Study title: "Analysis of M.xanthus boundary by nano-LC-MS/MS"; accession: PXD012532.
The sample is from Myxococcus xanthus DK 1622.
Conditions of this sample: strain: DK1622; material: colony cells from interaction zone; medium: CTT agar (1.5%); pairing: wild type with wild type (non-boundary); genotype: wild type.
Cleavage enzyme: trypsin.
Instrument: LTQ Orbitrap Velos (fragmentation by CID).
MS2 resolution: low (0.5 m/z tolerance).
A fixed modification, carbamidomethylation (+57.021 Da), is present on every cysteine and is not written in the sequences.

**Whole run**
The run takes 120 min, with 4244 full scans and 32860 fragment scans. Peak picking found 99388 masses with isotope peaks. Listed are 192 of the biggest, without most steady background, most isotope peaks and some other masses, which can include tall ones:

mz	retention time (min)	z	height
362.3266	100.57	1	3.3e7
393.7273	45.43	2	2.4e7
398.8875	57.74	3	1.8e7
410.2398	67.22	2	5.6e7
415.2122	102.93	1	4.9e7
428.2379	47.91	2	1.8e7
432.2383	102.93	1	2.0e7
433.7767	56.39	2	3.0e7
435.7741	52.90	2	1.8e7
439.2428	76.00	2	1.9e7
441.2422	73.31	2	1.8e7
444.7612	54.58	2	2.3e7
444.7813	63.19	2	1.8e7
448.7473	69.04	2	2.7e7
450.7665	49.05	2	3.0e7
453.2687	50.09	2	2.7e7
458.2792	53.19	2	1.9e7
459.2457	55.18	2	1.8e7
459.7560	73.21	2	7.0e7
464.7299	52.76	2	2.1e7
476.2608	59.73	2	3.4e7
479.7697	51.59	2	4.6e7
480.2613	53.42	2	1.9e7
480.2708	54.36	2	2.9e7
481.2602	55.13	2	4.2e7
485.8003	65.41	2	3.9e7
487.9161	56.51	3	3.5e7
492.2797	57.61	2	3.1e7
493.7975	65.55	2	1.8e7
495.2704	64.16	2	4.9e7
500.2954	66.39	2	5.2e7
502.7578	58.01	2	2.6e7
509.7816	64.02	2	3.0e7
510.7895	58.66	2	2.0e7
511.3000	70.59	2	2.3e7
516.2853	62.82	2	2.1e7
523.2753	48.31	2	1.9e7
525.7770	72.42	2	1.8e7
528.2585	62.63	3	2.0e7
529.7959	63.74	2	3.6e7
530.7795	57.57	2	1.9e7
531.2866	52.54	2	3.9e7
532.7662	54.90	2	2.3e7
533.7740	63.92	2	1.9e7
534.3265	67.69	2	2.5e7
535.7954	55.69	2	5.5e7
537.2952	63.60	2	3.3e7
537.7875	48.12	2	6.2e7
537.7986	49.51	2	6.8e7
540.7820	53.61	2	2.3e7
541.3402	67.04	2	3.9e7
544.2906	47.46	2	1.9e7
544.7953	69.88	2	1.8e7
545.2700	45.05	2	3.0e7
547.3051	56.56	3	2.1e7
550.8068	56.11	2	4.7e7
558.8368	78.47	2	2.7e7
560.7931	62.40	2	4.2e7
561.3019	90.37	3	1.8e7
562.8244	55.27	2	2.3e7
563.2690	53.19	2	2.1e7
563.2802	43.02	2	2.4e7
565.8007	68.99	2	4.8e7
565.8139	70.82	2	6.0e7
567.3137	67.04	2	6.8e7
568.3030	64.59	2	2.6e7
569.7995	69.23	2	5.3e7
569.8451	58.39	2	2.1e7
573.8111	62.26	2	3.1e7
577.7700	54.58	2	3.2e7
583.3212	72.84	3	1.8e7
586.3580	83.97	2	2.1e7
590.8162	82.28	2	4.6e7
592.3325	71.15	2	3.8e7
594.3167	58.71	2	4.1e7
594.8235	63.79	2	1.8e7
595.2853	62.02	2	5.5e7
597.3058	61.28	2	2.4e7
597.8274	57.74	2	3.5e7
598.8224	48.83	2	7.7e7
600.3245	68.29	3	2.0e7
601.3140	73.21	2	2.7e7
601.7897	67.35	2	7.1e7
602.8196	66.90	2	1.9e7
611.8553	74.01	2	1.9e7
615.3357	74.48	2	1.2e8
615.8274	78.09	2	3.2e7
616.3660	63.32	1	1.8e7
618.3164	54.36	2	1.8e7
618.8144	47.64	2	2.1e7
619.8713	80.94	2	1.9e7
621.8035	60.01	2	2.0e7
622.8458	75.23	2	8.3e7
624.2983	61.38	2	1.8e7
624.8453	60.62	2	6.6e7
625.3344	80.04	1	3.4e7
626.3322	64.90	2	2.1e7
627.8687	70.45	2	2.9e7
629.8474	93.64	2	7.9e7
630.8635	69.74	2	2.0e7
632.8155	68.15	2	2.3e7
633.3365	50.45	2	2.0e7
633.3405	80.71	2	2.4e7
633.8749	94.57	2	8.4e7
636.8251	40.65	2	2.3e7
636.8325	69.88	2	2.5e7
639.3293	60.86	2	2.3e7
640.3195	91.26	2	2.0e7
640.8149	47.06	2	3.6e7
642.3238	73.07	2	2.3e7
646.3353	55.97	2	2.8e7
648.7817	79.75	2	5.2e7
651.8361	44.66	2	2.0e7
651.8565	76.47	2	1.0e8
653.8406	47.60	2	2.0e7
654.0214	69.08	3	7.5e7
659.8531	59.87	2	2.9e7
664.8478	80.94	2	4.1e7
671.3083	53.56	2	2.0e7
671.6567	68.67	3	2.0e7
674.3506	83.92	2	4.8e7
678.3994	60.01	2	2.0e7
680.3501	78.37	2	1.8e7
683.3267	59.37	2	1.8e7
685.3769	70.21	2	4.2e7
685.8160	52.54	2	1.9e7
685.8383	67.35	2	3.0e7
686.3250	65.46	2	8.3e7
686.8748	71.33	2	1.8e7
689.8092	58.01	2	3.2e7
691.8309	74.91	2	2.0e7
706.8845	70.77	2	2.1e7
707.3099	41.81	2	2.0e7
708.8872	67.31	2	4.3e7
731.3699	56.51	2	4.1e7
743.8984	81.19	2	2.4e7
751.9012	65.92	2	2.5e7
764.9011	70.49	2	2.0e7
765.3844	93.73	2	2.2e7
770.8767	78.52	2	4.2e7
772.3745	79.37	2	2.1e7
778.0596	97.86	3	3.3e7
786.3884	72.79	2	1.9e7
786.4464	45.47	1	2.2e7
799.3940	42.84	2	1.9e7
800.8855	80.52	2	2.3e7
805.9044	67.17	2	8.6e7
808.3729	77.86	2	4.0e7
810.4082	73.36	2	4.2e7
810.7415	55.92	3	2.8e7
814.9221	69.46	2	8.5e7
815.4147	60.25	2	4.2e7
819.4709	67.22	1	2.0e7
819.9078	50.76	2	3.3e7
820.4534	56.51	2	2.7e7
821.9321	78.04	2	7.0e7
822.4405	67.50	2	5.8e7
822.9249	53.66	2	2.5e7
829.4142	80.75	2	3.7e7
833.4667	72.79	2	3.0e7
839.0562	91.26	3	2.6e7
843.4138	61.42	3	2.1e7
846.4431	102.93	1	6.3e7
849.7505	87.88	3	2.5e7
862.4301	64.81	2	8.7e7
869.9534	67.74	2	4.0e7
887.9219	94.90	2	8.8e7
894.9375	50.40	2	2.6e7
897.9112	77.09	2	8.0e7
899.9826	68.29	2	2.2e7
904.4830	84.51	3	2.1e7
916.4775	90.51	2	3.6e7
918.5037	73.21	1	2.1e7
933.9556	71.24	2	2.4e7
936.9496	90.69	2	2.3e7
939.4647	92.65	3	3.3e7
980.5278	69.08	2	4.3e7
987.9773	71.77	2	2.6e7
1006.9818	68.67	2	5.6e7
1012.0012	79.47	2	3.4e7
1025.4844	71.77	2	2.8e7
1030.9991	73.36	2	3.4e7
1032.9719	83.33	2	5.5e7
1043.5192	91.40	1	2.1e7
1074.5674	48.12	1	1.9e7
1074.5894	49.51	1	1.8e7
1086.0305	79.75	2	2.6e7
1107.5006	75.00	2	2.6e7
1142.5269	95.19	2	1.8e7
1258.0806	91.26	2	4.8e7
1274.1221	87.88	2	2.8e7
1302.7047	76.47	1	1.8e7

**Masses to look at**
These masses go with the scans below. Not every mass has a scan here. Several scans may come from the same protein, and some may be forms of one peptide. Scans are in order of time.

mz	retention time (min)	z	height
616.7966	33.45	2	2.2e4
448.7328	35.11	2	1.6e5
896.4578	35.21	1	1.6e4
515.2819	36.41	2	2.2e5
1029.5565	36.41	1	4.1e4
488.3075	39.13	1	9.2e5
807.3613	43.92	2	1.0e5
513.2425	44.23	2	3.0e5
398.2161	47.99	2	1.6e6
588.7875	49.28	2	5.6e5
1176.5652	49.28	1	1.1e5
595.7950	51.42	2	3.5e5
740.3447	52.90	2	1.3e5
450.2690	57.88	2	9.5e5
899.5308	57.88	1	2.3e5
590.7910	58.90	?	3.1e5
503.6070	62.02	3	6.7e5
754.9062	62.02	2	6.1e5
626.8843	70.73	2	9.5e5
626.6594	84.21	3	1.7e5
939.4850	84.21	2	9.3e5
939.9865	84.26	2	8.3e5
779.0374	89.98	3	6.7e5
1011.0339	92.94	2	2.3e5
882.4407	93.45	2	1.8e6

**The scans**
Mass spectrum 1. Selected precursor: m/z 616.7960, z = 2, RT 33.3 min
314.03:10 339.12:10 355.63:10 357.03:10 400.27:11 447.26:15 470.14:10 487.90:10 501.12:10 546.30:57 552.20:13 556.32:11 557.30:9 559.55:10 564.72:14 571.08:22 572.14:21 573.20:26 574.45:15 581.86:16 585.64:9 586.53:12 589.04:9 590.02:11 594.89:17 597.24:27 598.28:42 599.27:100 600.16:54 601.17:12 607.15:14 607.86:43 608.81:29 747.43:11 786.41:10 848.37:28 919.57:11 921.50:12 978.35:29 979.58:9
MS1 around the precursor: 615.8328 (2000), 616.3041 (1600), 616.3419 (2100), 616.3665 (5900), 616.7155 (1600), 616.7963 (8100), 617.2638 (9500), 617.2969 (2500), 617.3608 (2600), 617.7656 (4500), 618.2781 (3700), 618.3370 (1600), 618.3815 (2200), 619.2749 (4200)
Peptide candidates:
1. VDVATDNAGQSR (confidence 0.90)
Fragment assignments: 447.26: y4, 747.43: y7, 848.37: y8, 919.57: y9, 314.03: b3, 786.41: b8, 607.86: prec-H2O++

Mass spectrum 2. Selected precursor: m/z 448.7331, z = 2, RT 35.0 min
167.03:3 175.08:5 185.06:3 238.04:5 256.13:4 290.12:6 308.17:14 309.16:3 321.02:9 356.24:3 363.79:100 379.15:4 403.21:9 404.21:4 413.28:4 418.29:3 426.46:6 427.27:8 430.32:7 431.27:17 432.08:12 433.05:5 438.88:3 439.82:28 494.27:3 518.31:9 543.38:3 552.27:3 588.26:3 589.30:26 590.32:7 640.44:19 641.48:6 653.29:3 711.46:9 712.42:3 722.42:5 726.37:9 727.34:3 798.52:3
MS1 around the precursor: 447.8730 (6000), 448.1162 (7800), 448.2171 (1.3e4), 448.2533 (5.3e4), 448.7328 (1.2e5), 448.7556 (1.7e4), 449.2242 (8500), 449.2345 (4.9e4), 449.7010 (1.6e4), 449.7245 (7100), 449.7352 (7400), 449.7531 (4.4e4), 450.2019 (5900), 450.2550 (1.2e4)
Peptide candidates:
1. AVHADIDR (confidence 0.99)
Fragment assignments: 175.08: y1, 403.21: y3, 518.31: y4, 589.30: y5, 726.37: y6, 363.79: y6++, 413.28: y7++, 308.17: b3, 379.15: b4, 494.27: b5, 722.42: b7, 439.82: prec-H2O++, 590.32: y5 isotope, 727.34: y6 isotope

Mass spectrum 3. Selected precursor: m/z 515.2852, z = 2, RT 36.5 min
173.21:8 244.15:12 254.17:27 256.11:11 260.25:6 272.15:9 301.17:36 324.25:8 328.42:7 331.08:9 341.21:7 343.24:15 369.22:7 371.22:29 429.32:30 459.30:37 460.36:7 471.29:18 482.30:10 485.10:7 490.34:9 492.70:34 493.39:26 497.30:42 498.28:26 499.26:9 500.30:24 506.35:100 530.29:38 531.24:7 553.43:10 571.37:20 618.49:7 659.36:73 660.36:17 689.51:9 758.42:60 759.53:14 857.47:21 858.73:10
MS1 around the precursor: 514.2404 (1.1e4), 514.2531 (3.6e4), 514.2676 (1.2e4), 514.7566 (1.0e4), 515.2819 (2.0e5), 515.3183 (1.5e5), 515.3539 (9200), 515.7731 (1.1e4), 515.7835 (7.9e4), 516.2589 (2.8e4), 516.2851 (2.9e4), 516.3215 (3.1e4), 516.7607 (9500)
Peptide candidates:
1. ATVVEAPNTK (confidence 0.95)
Fragment assignments: 459.30: y4, 530.29: y5, 659.36: y6, 758.42: y7, 857.47: y8, 429.32: y8++, 173.21: b2, 272.15: b3, 371.22: b4, 500.30: b5, 571.37: b6, 254.17: b3-H2O, 482.30: b5-H2O, 244.15: a3, 343.24: a4, 506.35: prec-H2O++, 460.36: y4 isotope, 531.24: y5 isotope, 660.36: y6 isotope, 759.53: y7 isotope

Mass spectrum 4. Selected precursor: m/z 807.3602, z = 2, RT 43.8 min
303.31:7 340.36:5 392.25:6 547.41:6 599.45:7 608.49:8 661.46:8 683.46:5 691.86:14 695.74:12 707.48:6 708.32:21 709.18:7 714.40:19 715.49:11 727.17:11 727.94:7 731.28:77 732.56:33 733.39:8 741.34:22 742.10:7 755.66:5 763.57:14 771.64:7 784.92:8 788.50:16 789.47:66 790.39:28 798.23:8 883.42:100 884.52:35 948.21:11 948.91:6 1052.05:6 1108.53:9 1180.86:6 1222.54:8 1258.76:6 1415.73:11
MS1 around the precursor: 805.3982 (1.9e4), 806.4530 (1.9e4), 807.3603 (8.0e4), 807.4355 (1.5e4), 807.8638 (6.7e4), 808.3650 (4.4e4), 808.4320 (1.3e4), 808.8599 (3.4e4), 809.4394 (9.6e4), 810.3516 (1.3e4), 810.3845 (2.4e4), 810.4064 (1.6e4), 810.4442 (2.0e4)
Peptide candidates:
1. VTGVGGHSGMPQNCVN (confidence 0.99)
Fragment assignments: 392.25: y3, 731.28: y6, 707.48: y14++, 608.49: b7, 883.42: b10, 1108.53: b12, 1222.54: b13, 691.86: b14++, 741.34: b15++, 714.40: y6-NH3, 732.56: b15-H2O++, 798.23: prec-H2O++, 715.49: y6-NH3 isotope, 884.52: b10 isotope

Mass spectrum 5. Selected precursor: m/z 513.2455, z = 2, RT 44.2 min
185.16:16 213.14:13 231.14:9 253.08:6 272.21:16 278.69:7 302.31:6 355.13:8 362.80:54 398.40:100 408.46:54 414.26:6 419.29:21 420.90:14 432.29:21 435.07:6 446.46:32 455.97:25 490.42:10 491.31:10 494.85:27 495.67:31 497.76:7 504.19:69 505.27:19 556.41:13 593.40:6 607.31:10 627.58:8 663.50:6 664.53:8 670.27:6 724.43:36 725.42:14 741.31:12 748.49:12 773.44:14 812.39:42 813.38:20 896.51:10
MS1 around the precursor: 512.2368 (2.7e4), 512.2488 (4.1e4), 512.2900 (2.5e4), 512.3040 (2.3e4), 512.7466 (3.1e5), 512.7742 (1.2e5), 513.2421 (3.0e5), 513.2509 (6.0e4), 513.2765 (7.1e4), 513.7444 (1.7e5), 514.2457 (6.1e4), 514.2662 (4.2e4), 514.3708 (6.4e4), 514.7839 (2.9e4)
Peptide candidates:
1. DDAPAHFPR (confidence 0.99)
Fragment assignments: 272.21: y2, 419.29: y3, 556.41: y4, 278.69: y4++, 724.43: y6, 362.80: y6++, 398.40: y7++, 455.97: y8++, 231.14: b2, 302.31: b3, 607.31: b6, 213.14: b2-H2O, 504.19: prec-H2O++, 725.42: y6 isotope

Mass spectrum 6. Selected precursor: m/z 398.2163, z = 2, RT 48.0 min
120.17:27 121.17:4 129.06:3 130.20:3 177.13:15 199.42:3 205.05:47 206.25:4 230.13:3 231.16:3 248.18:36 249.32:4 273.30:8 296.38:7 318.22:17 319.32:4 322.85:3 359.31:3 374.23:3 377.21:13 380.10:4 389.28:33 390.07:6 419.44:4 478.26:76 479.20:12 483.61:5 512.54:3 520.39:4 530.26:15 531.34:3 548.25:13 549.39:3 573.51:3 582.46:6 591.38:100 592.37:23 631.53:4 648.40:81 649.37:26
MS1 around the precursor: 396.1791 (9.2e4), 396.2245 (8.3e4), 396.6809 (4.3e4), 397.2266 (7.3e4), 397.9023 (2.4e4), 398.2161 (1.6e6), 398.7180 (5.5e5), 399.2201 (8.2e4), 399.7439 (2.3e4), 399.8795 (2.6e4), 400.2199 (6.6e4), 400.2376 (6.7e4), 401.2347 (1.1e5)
Peptide candidates:
1. FGITMAR (confidence 0.65)
Fragment assignments: 377.21: y3, 478.26: y4, 591.38: y5, 296.38: y5++, 648.40: y6, 205.05: b2, 318.22: b3, 359.31: y3-H2O, 177.13: a2, 389.28: prec-H2O++, 479.20: y4 isotope, 592.37: y5 isotope, 649.37: y6 isotope

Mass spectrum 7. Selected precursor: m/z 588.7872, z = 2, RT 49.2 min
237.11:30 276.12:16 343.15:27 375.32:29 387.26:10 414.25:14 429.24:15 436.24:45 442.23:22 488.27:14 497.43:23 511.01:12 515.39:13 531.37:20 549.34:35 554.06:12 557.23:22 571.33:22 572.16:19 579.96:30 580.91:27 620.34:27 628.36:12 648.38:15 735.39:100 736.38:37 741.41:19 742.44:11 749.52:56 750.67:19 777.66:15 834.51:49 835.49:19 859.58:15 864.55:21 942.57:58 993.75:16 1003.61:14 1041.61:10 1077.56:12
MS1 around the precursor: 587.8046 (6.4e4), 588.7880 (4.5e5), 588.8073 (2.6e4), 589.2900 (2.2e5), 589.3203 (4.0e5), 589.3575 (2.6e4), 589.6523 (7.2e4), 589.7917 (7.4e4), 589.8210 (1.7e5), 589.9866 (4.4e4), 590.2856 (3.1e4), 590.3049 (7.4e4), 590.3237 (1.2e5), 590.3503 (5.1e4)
Peptide candidates:
1. VGGEVDALCTR (confidence 0.99)
Fragment assignments: 276.12: y2, 436.24: y3, 549.34: y4, 620.34: y5, 735.39: y6, 834.51: y7, 511.01: y9++, 1077.56: y10, 343.15: b4, 442.23: b5, 557.23: b6, 628.36: b7, 741.41: b8, 414.25: a5, 579.96: prec-H2O++, 736.38: y6 isotope, 742.44: b8 isotope, 835.49: y7 isotope

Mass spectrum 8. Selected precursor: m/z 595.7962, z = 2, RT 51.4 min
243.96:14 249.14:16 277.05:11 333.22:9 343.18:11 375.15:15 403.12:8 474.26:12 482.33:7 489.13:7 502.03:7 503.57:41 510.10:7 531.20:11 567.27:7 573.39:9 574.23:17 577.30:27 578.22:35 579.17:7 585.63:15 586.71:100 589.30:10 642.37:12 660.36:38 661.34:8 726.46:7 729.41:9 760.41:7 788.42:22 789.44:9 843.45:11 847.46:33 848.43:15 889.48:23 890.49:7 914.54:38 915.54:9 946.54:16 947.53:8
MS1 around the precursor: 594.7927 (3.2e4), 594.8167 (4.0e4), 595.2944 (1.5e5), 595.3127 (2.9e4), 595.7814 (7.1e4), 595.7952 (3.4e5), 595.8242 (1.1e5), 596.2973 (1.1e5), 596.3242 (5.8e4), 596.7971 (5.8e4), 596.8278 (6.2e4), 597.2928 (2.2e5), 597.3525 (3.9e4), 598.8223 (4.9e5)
Peptide candidates:
1. MGLTQADVAER (confidence 0.99)
Fragment assignments: 375.15: y3, 474.26: y4, 589.30: y5, 660.36: y6, 788.42: y7, 889.48: y8, 502.03: y9++, 403.12: b4, 531.20: b5, 642.37: y6-H2O, 586.71: prec-H2O++, 661.34: y6 isotope, 789.44: y7 isotope, 890.49: y8 isotope

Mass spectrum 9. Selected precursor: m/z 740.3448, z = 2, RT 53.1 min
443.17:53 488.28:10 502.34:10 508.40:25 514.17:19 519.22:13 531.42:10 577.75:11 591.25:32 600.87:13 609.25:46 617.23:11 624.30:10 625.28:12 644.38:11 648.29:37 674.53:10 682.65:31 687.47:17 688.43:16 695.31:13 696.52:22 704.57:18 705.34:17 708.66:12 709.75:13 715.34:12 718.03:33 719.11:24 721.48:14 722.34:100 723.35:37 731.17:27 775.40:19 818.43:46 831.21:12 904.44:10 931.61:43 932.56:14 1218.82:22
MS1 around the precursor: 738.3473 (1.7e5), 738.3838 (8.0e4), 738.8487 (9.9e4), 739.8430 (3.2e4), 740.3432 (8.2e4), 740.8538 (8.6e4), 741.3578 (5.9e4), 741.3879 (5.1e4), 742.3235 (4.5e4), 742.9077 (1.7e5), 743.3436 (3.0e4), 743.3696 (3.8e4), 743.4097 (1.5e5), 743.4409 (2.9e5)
Peptide candidates:
1. TCTSVLAVEQDEK (confidence 0.90)
Fragment assignments: 519.22: y4, 648.29: y5, 818.43: y7, 931.61: y8, 1218.82: y11, 502.34: y4-NH3, 531.42: b5-H2O, 644.38: b6-H2O, 715.34: b7-H2O, 932.56: y8 isotope

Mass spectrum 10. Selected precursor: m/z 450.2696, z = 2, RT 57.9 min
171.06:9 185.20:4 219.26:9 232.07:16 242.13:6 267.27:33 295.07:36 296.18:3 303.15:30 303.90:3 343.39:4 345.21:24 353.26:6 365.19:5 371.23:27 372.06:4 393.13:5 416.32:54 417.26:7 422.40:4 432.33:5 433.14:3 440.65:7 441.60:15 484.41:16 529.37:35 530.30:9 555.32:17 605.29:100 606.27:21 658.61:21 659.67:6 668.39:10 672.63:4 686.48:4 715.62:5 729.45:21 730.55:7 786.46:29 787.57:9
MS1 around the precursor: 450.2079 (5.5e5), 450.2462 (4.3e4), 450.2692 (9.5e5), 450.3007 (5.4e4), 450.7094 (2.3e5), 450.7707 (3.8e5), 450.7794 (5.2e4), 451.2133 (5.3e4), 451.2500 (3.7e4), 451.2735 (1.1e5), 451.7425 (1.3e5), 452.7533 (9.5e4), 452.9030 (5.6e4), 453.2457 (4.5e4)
Peptide candidates:
1. IGAELALGR (confidence 0.99)
Fragment assignments: 232.07: y2, 345.21: y3, 416.32: y4, 529.37: y5, 729.45: y7, 365.19: y7++, 786.46: y8, 171.06: b2, 242.13: b3, 371.23: b4, 484.41: b5, 555.32: b6, 668.39: b7, 353.26: b4-H2O, 441.60: prec-H2O++, 372.06: b4 isotope, 417.26: y4 isotope, 530.30: y5 isotope, 730.55: y7 isotope, 787.57: y8 isotope

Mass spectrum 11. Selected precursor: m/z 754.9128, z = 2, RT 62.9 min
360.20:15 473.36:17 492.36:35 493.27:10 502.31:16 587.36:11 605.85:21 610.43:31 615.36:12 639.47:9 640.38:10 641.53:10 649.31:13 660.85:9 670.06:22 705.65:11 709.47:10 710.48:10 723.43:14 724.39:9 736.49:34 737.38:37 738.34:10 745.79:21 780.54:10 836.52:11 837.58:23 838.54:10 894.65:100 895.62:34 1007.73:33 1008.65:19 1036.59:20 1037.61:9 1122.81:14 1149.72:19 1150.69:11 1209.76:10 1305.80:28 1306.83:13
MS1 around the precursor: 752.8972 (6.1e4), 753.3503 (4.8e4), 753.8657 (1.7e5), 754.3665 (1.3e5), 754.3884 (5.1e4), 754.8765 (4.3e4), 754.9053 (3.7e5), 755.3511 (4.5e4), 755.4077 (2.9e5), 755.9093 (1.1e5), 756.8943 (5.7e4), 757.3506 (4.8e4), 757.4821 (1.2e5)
Peptide candidates:
1. VAESDIGGGLHLGVGK (confidence 0.99)
Fragment assignments: 360.20: y4, 473.36: y5, 610.43: y6, 723.43: y7, 780.54: y8, 837.58: y9, 894.65: y10, 1007.73: y11, 1122.81: y12, 1209.76: y13, 670.06: y14++, 502.31: b5, 615.36: b6, 1036.59: b11, 1149.72: b12, 1305.80: b14, 587.36: a6, 745.79: prec-H2O++, 724.39: y7 isotope, 838.54: y9 isotope, 895.62: y10 isotope, 1008.65: y11 isotope, 1037.61: b11 isotope, 1150.69: b12 isotope, 1306.83: b14 isotope

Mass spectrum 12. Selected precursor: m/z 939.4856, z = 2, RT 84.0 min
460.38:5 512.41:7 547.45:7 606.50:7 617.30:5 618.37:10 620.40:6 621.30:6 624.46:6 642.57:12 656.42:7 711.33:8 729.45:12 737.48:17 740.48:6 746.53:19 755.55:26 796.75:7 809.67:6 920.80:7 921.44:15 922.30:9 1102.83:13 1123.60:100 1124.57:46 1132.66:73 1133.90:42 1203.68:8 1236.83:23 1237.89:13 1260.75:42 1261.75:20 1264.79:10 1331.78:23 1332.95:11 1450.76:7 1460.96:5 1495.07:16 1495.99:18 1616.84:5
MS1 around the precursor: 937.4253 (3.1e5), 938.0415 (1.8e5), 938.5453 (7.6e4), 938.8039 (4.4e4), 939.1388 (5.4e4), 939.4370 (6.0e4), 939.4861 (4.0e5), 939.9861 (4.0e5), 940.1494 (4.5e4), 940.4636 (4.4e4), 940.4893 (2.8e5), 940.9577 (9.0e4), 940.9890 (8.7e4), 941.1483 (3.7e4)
Peptide candidates:
1. SPAQYAGAPVGYVLEIDK (confidence 0.90)
Fragment assignments: 617.30: y5, 1132.66: y10, 1203.68: y11, 1260.75: y12, 1331.78: y13, 547.45: b5, 618.37: b6, 746.53: b8, 1616.84: b16, 729.45: b8-NH3, 1332.95: y13 isotope

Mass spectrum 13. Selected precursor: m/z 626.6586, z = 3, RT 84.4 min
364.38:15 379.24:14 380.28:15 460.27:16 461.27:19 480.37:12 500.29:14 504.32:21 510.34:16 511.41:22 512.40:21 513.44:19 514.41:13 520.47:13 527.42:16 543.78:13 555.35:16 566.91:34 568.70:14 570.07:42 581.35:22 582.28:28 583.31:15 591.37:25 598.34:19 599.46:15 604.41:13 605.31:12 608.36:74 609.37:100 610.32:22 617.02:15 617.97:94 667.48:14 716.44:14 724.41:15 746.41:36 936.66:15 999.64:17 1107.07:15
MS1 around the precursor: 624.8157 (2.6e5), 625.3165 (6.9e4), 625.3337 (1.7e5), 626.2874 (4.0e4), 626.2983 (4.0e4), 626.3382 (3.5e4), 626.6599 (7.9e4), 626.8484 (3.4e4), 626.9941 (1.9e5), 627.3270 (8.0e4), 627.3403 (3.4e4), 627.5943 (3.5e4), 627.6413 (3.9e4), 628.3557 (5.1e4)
Peptide candidates:
1. SPAQYAGAPVGYVLEIDK (confidence 0.90)
Fragment assignments: 504.32: y4, 716.44: y6, 936.66: y8, 566.91: y10++, 746.41: b8, 999.64: b11, 500.29: b11++, 582.28: b12++

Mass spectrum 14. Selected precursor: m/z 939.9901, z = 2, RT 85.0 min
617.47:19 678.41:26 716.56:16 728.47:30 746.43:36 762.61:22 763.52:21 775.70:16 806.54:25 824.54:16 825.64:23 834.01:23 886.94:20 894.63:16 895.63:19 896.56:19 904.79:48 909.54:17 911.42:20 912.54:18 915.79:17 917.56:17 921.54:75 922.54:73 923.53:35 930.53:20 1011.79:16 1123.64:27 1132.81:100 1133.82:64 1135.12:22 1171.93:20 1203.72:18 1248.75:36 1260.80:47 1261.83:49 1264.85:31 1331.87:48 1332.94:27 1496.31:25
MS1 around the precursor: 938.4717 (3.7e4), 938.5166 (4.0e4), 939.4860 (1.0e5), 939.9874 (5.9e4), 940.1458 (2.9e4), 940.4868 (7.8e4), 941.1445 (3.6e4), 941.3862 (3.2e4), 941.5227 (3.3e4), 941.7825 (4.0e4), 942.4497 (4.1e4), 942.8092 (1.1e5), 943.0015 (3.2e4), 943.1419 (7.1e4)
Peptide candidates:
1. SPAQYAGAPVGYVLEIDK with an M+1 precursor (confidence 0.90)
Fragment assignments: 617.47: y5, 716.56: y6, 1132.81: y10, 1203.72: y11, 1260.80: y12, 1331.87: y13, 746.43: b8, 1261.83: b13, 728.47: b8-H2O, 930.53: prec-H2O++, 1133.82: y10 isotope, 1332.94: y13 isotope

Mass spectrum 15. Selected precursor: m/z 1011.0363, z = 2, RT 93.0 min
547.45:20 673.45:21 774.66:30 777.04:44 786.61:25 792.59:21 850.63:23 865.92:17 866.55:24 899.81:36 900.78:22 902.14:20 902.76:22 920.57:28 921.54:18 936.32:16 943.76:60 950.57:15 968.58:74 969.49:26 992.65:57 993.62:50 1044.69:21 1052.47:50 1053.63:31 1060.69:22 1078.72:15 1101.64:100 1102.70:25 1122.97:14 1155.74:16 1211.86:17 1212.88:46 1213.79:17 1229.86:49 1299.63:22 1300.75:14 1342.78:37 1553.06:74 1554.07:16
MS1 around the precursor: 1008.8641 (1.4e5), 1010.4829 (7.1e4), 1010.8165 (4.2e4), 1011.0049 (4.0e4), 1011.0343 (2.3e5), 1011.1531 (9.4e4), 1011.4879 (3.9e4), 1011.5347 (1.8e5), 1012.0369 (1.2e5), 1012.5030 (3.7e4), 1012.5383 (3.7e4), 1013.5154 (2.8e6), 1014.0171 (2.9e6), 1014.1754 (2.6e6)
Peptide candidates:
1. YGTFPLLQGTPDALTGELK (confidence 0.99)
Fragment assignments: 547.45: y5, 943.76: y9, 1044.69: y10, 1101.64: y11, 1229.86: y12, 1342.78: y13, 1553.06: y15, 777.04: y15++, 850.63: y16++, 792.59: b7, 920.57: b8, 1078.72: b10, 774.66: b7-H2O, 902.76: b8-H2O, 1060.69: b10-H2O, 921.54: b8 isotope, 1102.70: y11 isotope, 1554.07: y15 isotope

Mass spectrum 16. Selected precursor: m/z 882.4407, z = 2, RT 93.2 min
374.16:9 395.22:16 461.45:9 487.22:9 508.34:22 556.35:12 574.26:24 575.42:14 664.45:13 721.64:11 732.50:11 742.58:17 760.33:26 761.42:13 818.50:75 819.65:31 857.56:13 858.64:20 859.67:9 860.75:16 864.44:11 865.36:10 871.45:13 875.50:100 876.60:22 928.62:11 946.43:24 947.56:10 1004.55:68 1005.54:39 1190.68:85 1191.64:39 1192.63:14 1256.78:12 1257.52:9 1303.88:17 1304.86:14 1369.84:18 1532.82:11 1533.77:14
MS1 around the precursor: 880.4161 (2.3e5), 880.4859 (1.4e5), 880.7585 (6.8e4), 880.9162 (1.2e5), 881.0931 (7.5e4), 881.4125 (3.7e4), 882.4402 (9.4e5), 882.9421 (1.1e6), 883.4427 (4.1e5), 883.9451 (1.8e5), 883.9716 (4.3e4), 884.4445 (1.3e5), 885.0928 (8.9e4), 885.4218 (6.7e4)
Peptide candidates:
1. SPFELWEGPGGVLYGR (confidence 0.99)
Fragment assignments: 395.22: y3, 508.34: y4, 664.45: y6, 818.50: y8, 875.50: y9, 1004.55: y10, 1190.68: y11, 1303.88: y12, 574.26: b5, 760.33: b6, 946.43: b8, 1256.78: b12, 1369.84: b13, 1532.82: b14, 556.35: b5-H2O, 871.45: b7-H2O, 732.50: a6, 761.42: b6 isotope, 819.65: y8 isotope, 876.60: y9 isotope, 947.56: b8 isotope, 1005.54: y10 isotope, 1191.64: y11 isotope, 1304.86: y12 isotope

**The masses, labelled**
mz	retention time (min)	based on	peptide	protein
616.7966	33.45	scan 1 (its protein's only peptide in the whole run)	VDVATDNAGQSR	ATP-grasp domain-containing protein (Q1DDX7) (rests on one peptide)
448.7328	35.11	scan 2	AVHADIDR	L-erythro-3,5-diaminohexanoate dehydrogenase N-terminal domain-containing protein (Q1D459)
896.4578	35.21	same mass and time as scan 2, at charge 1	AVHADIDR	L-erythro-3,5-diaminohexanoate dehydrogenase N-terminal domain-containing protein (Q1D459)
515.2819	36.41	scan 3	ATVVEAPNTK	Peptidase homolog, M20 family (Q1DFN7)
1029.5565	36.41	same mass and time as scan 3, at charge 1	ATVVEAPNTK	Peptidase homolog, M20 family (Q1DFN7)
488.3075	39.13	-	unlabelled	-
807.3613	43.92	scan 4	VTGVGGHSGMPQNCVN	Peptidase homolog, M20 family (Q1DFN7)
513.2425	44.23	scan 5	DDAPAHFPR	Peptidase homolog, M20 family (Q1DFN7)
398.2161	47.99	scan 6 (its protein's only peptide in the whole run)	FGITMAR (uncertain)	Uncharacterized protein (Q1D9K1), if the peptide is right (rests on one peptide)
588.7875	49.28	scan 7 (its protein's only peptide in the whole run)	VGGEVDALCTR	Uncharacterized protein (Q1D621) (rests on one peptide)
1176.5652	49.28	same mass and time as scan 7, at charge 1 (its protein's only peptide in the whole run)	VGGEVDALCTR	Uncharacterized protein (Q1D621) (rests on one peptide)
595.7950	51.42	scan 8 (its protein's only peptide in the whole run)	MGLTQADVAER	DNA-binding protein (Q1CVK2) (rests on one peptide)
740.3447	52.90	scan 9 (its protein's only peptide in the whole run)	TCTSVLAVEQDEK	RlmI-like PUA domain-containing protein (Q1DAV0) (rests on one peptide)
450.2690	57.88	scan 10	IGAELALGR	Outer membrane protein beta-barrel domain-containing protein (Q1DDT8)
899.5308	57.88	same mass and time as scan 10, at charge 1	IGAELALGR	Outer membrane protein beta-barrel domain-containing protein (Q1DDT8)
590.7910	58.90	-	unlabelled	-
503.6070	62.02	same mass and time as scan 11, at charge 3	VAESDIGGGLHLGVGK	Outer membrane protein beta-barrel domain-containing protein (Q1DDT8)
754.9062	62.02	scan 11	VAESDIGGGLHLGVGK	Outer membrane protein beta-barrel domain-containing protein (Q1DDT8)
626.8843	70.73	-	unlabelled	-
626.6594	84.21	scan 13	SPAQYAGAPVGYVLEIDK	MXAN_1394
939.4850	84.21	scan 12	SPAQYAGAPVGYVLEIDK	MXAN_1394
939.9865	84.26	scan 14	SPAQYAGAPVGYVLEIDK with an M+1 precursor	MXAN_1394
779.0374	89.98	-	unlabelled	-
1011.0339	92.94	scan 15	YGTFPLLQGTPDALTGELK	MXAN_1394
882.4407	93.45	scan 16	SPFELWEGPGGVLYGR	Peptidase homolog, M20 family (Q1DFN7)

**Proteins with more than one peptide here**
- Scans 3, 4, 5 and 16: 4 peptides of Peptidase homolog, M20 family (MXAN_0255, Q1DFN7). These scans cover residues 107-122, 211-226, 265-274 and 317-325 of its 431 residues.
- Scans 10 and 11: 2 peptides of Outer membrane protein beta-barrel domain-containing protein (MXAN_0924, Q1DDT8). These scans cover residues 152-167 and 179-187 of its 211 residues.
- Scans 12, 13, 14 and 15: 2 peptides of UPF0173 metal-dependent hydrolase MXAN_1394 (MXAN_1394, Q1DCH2). These scans cover residues 165-182 and 242-260 of its 279 residues.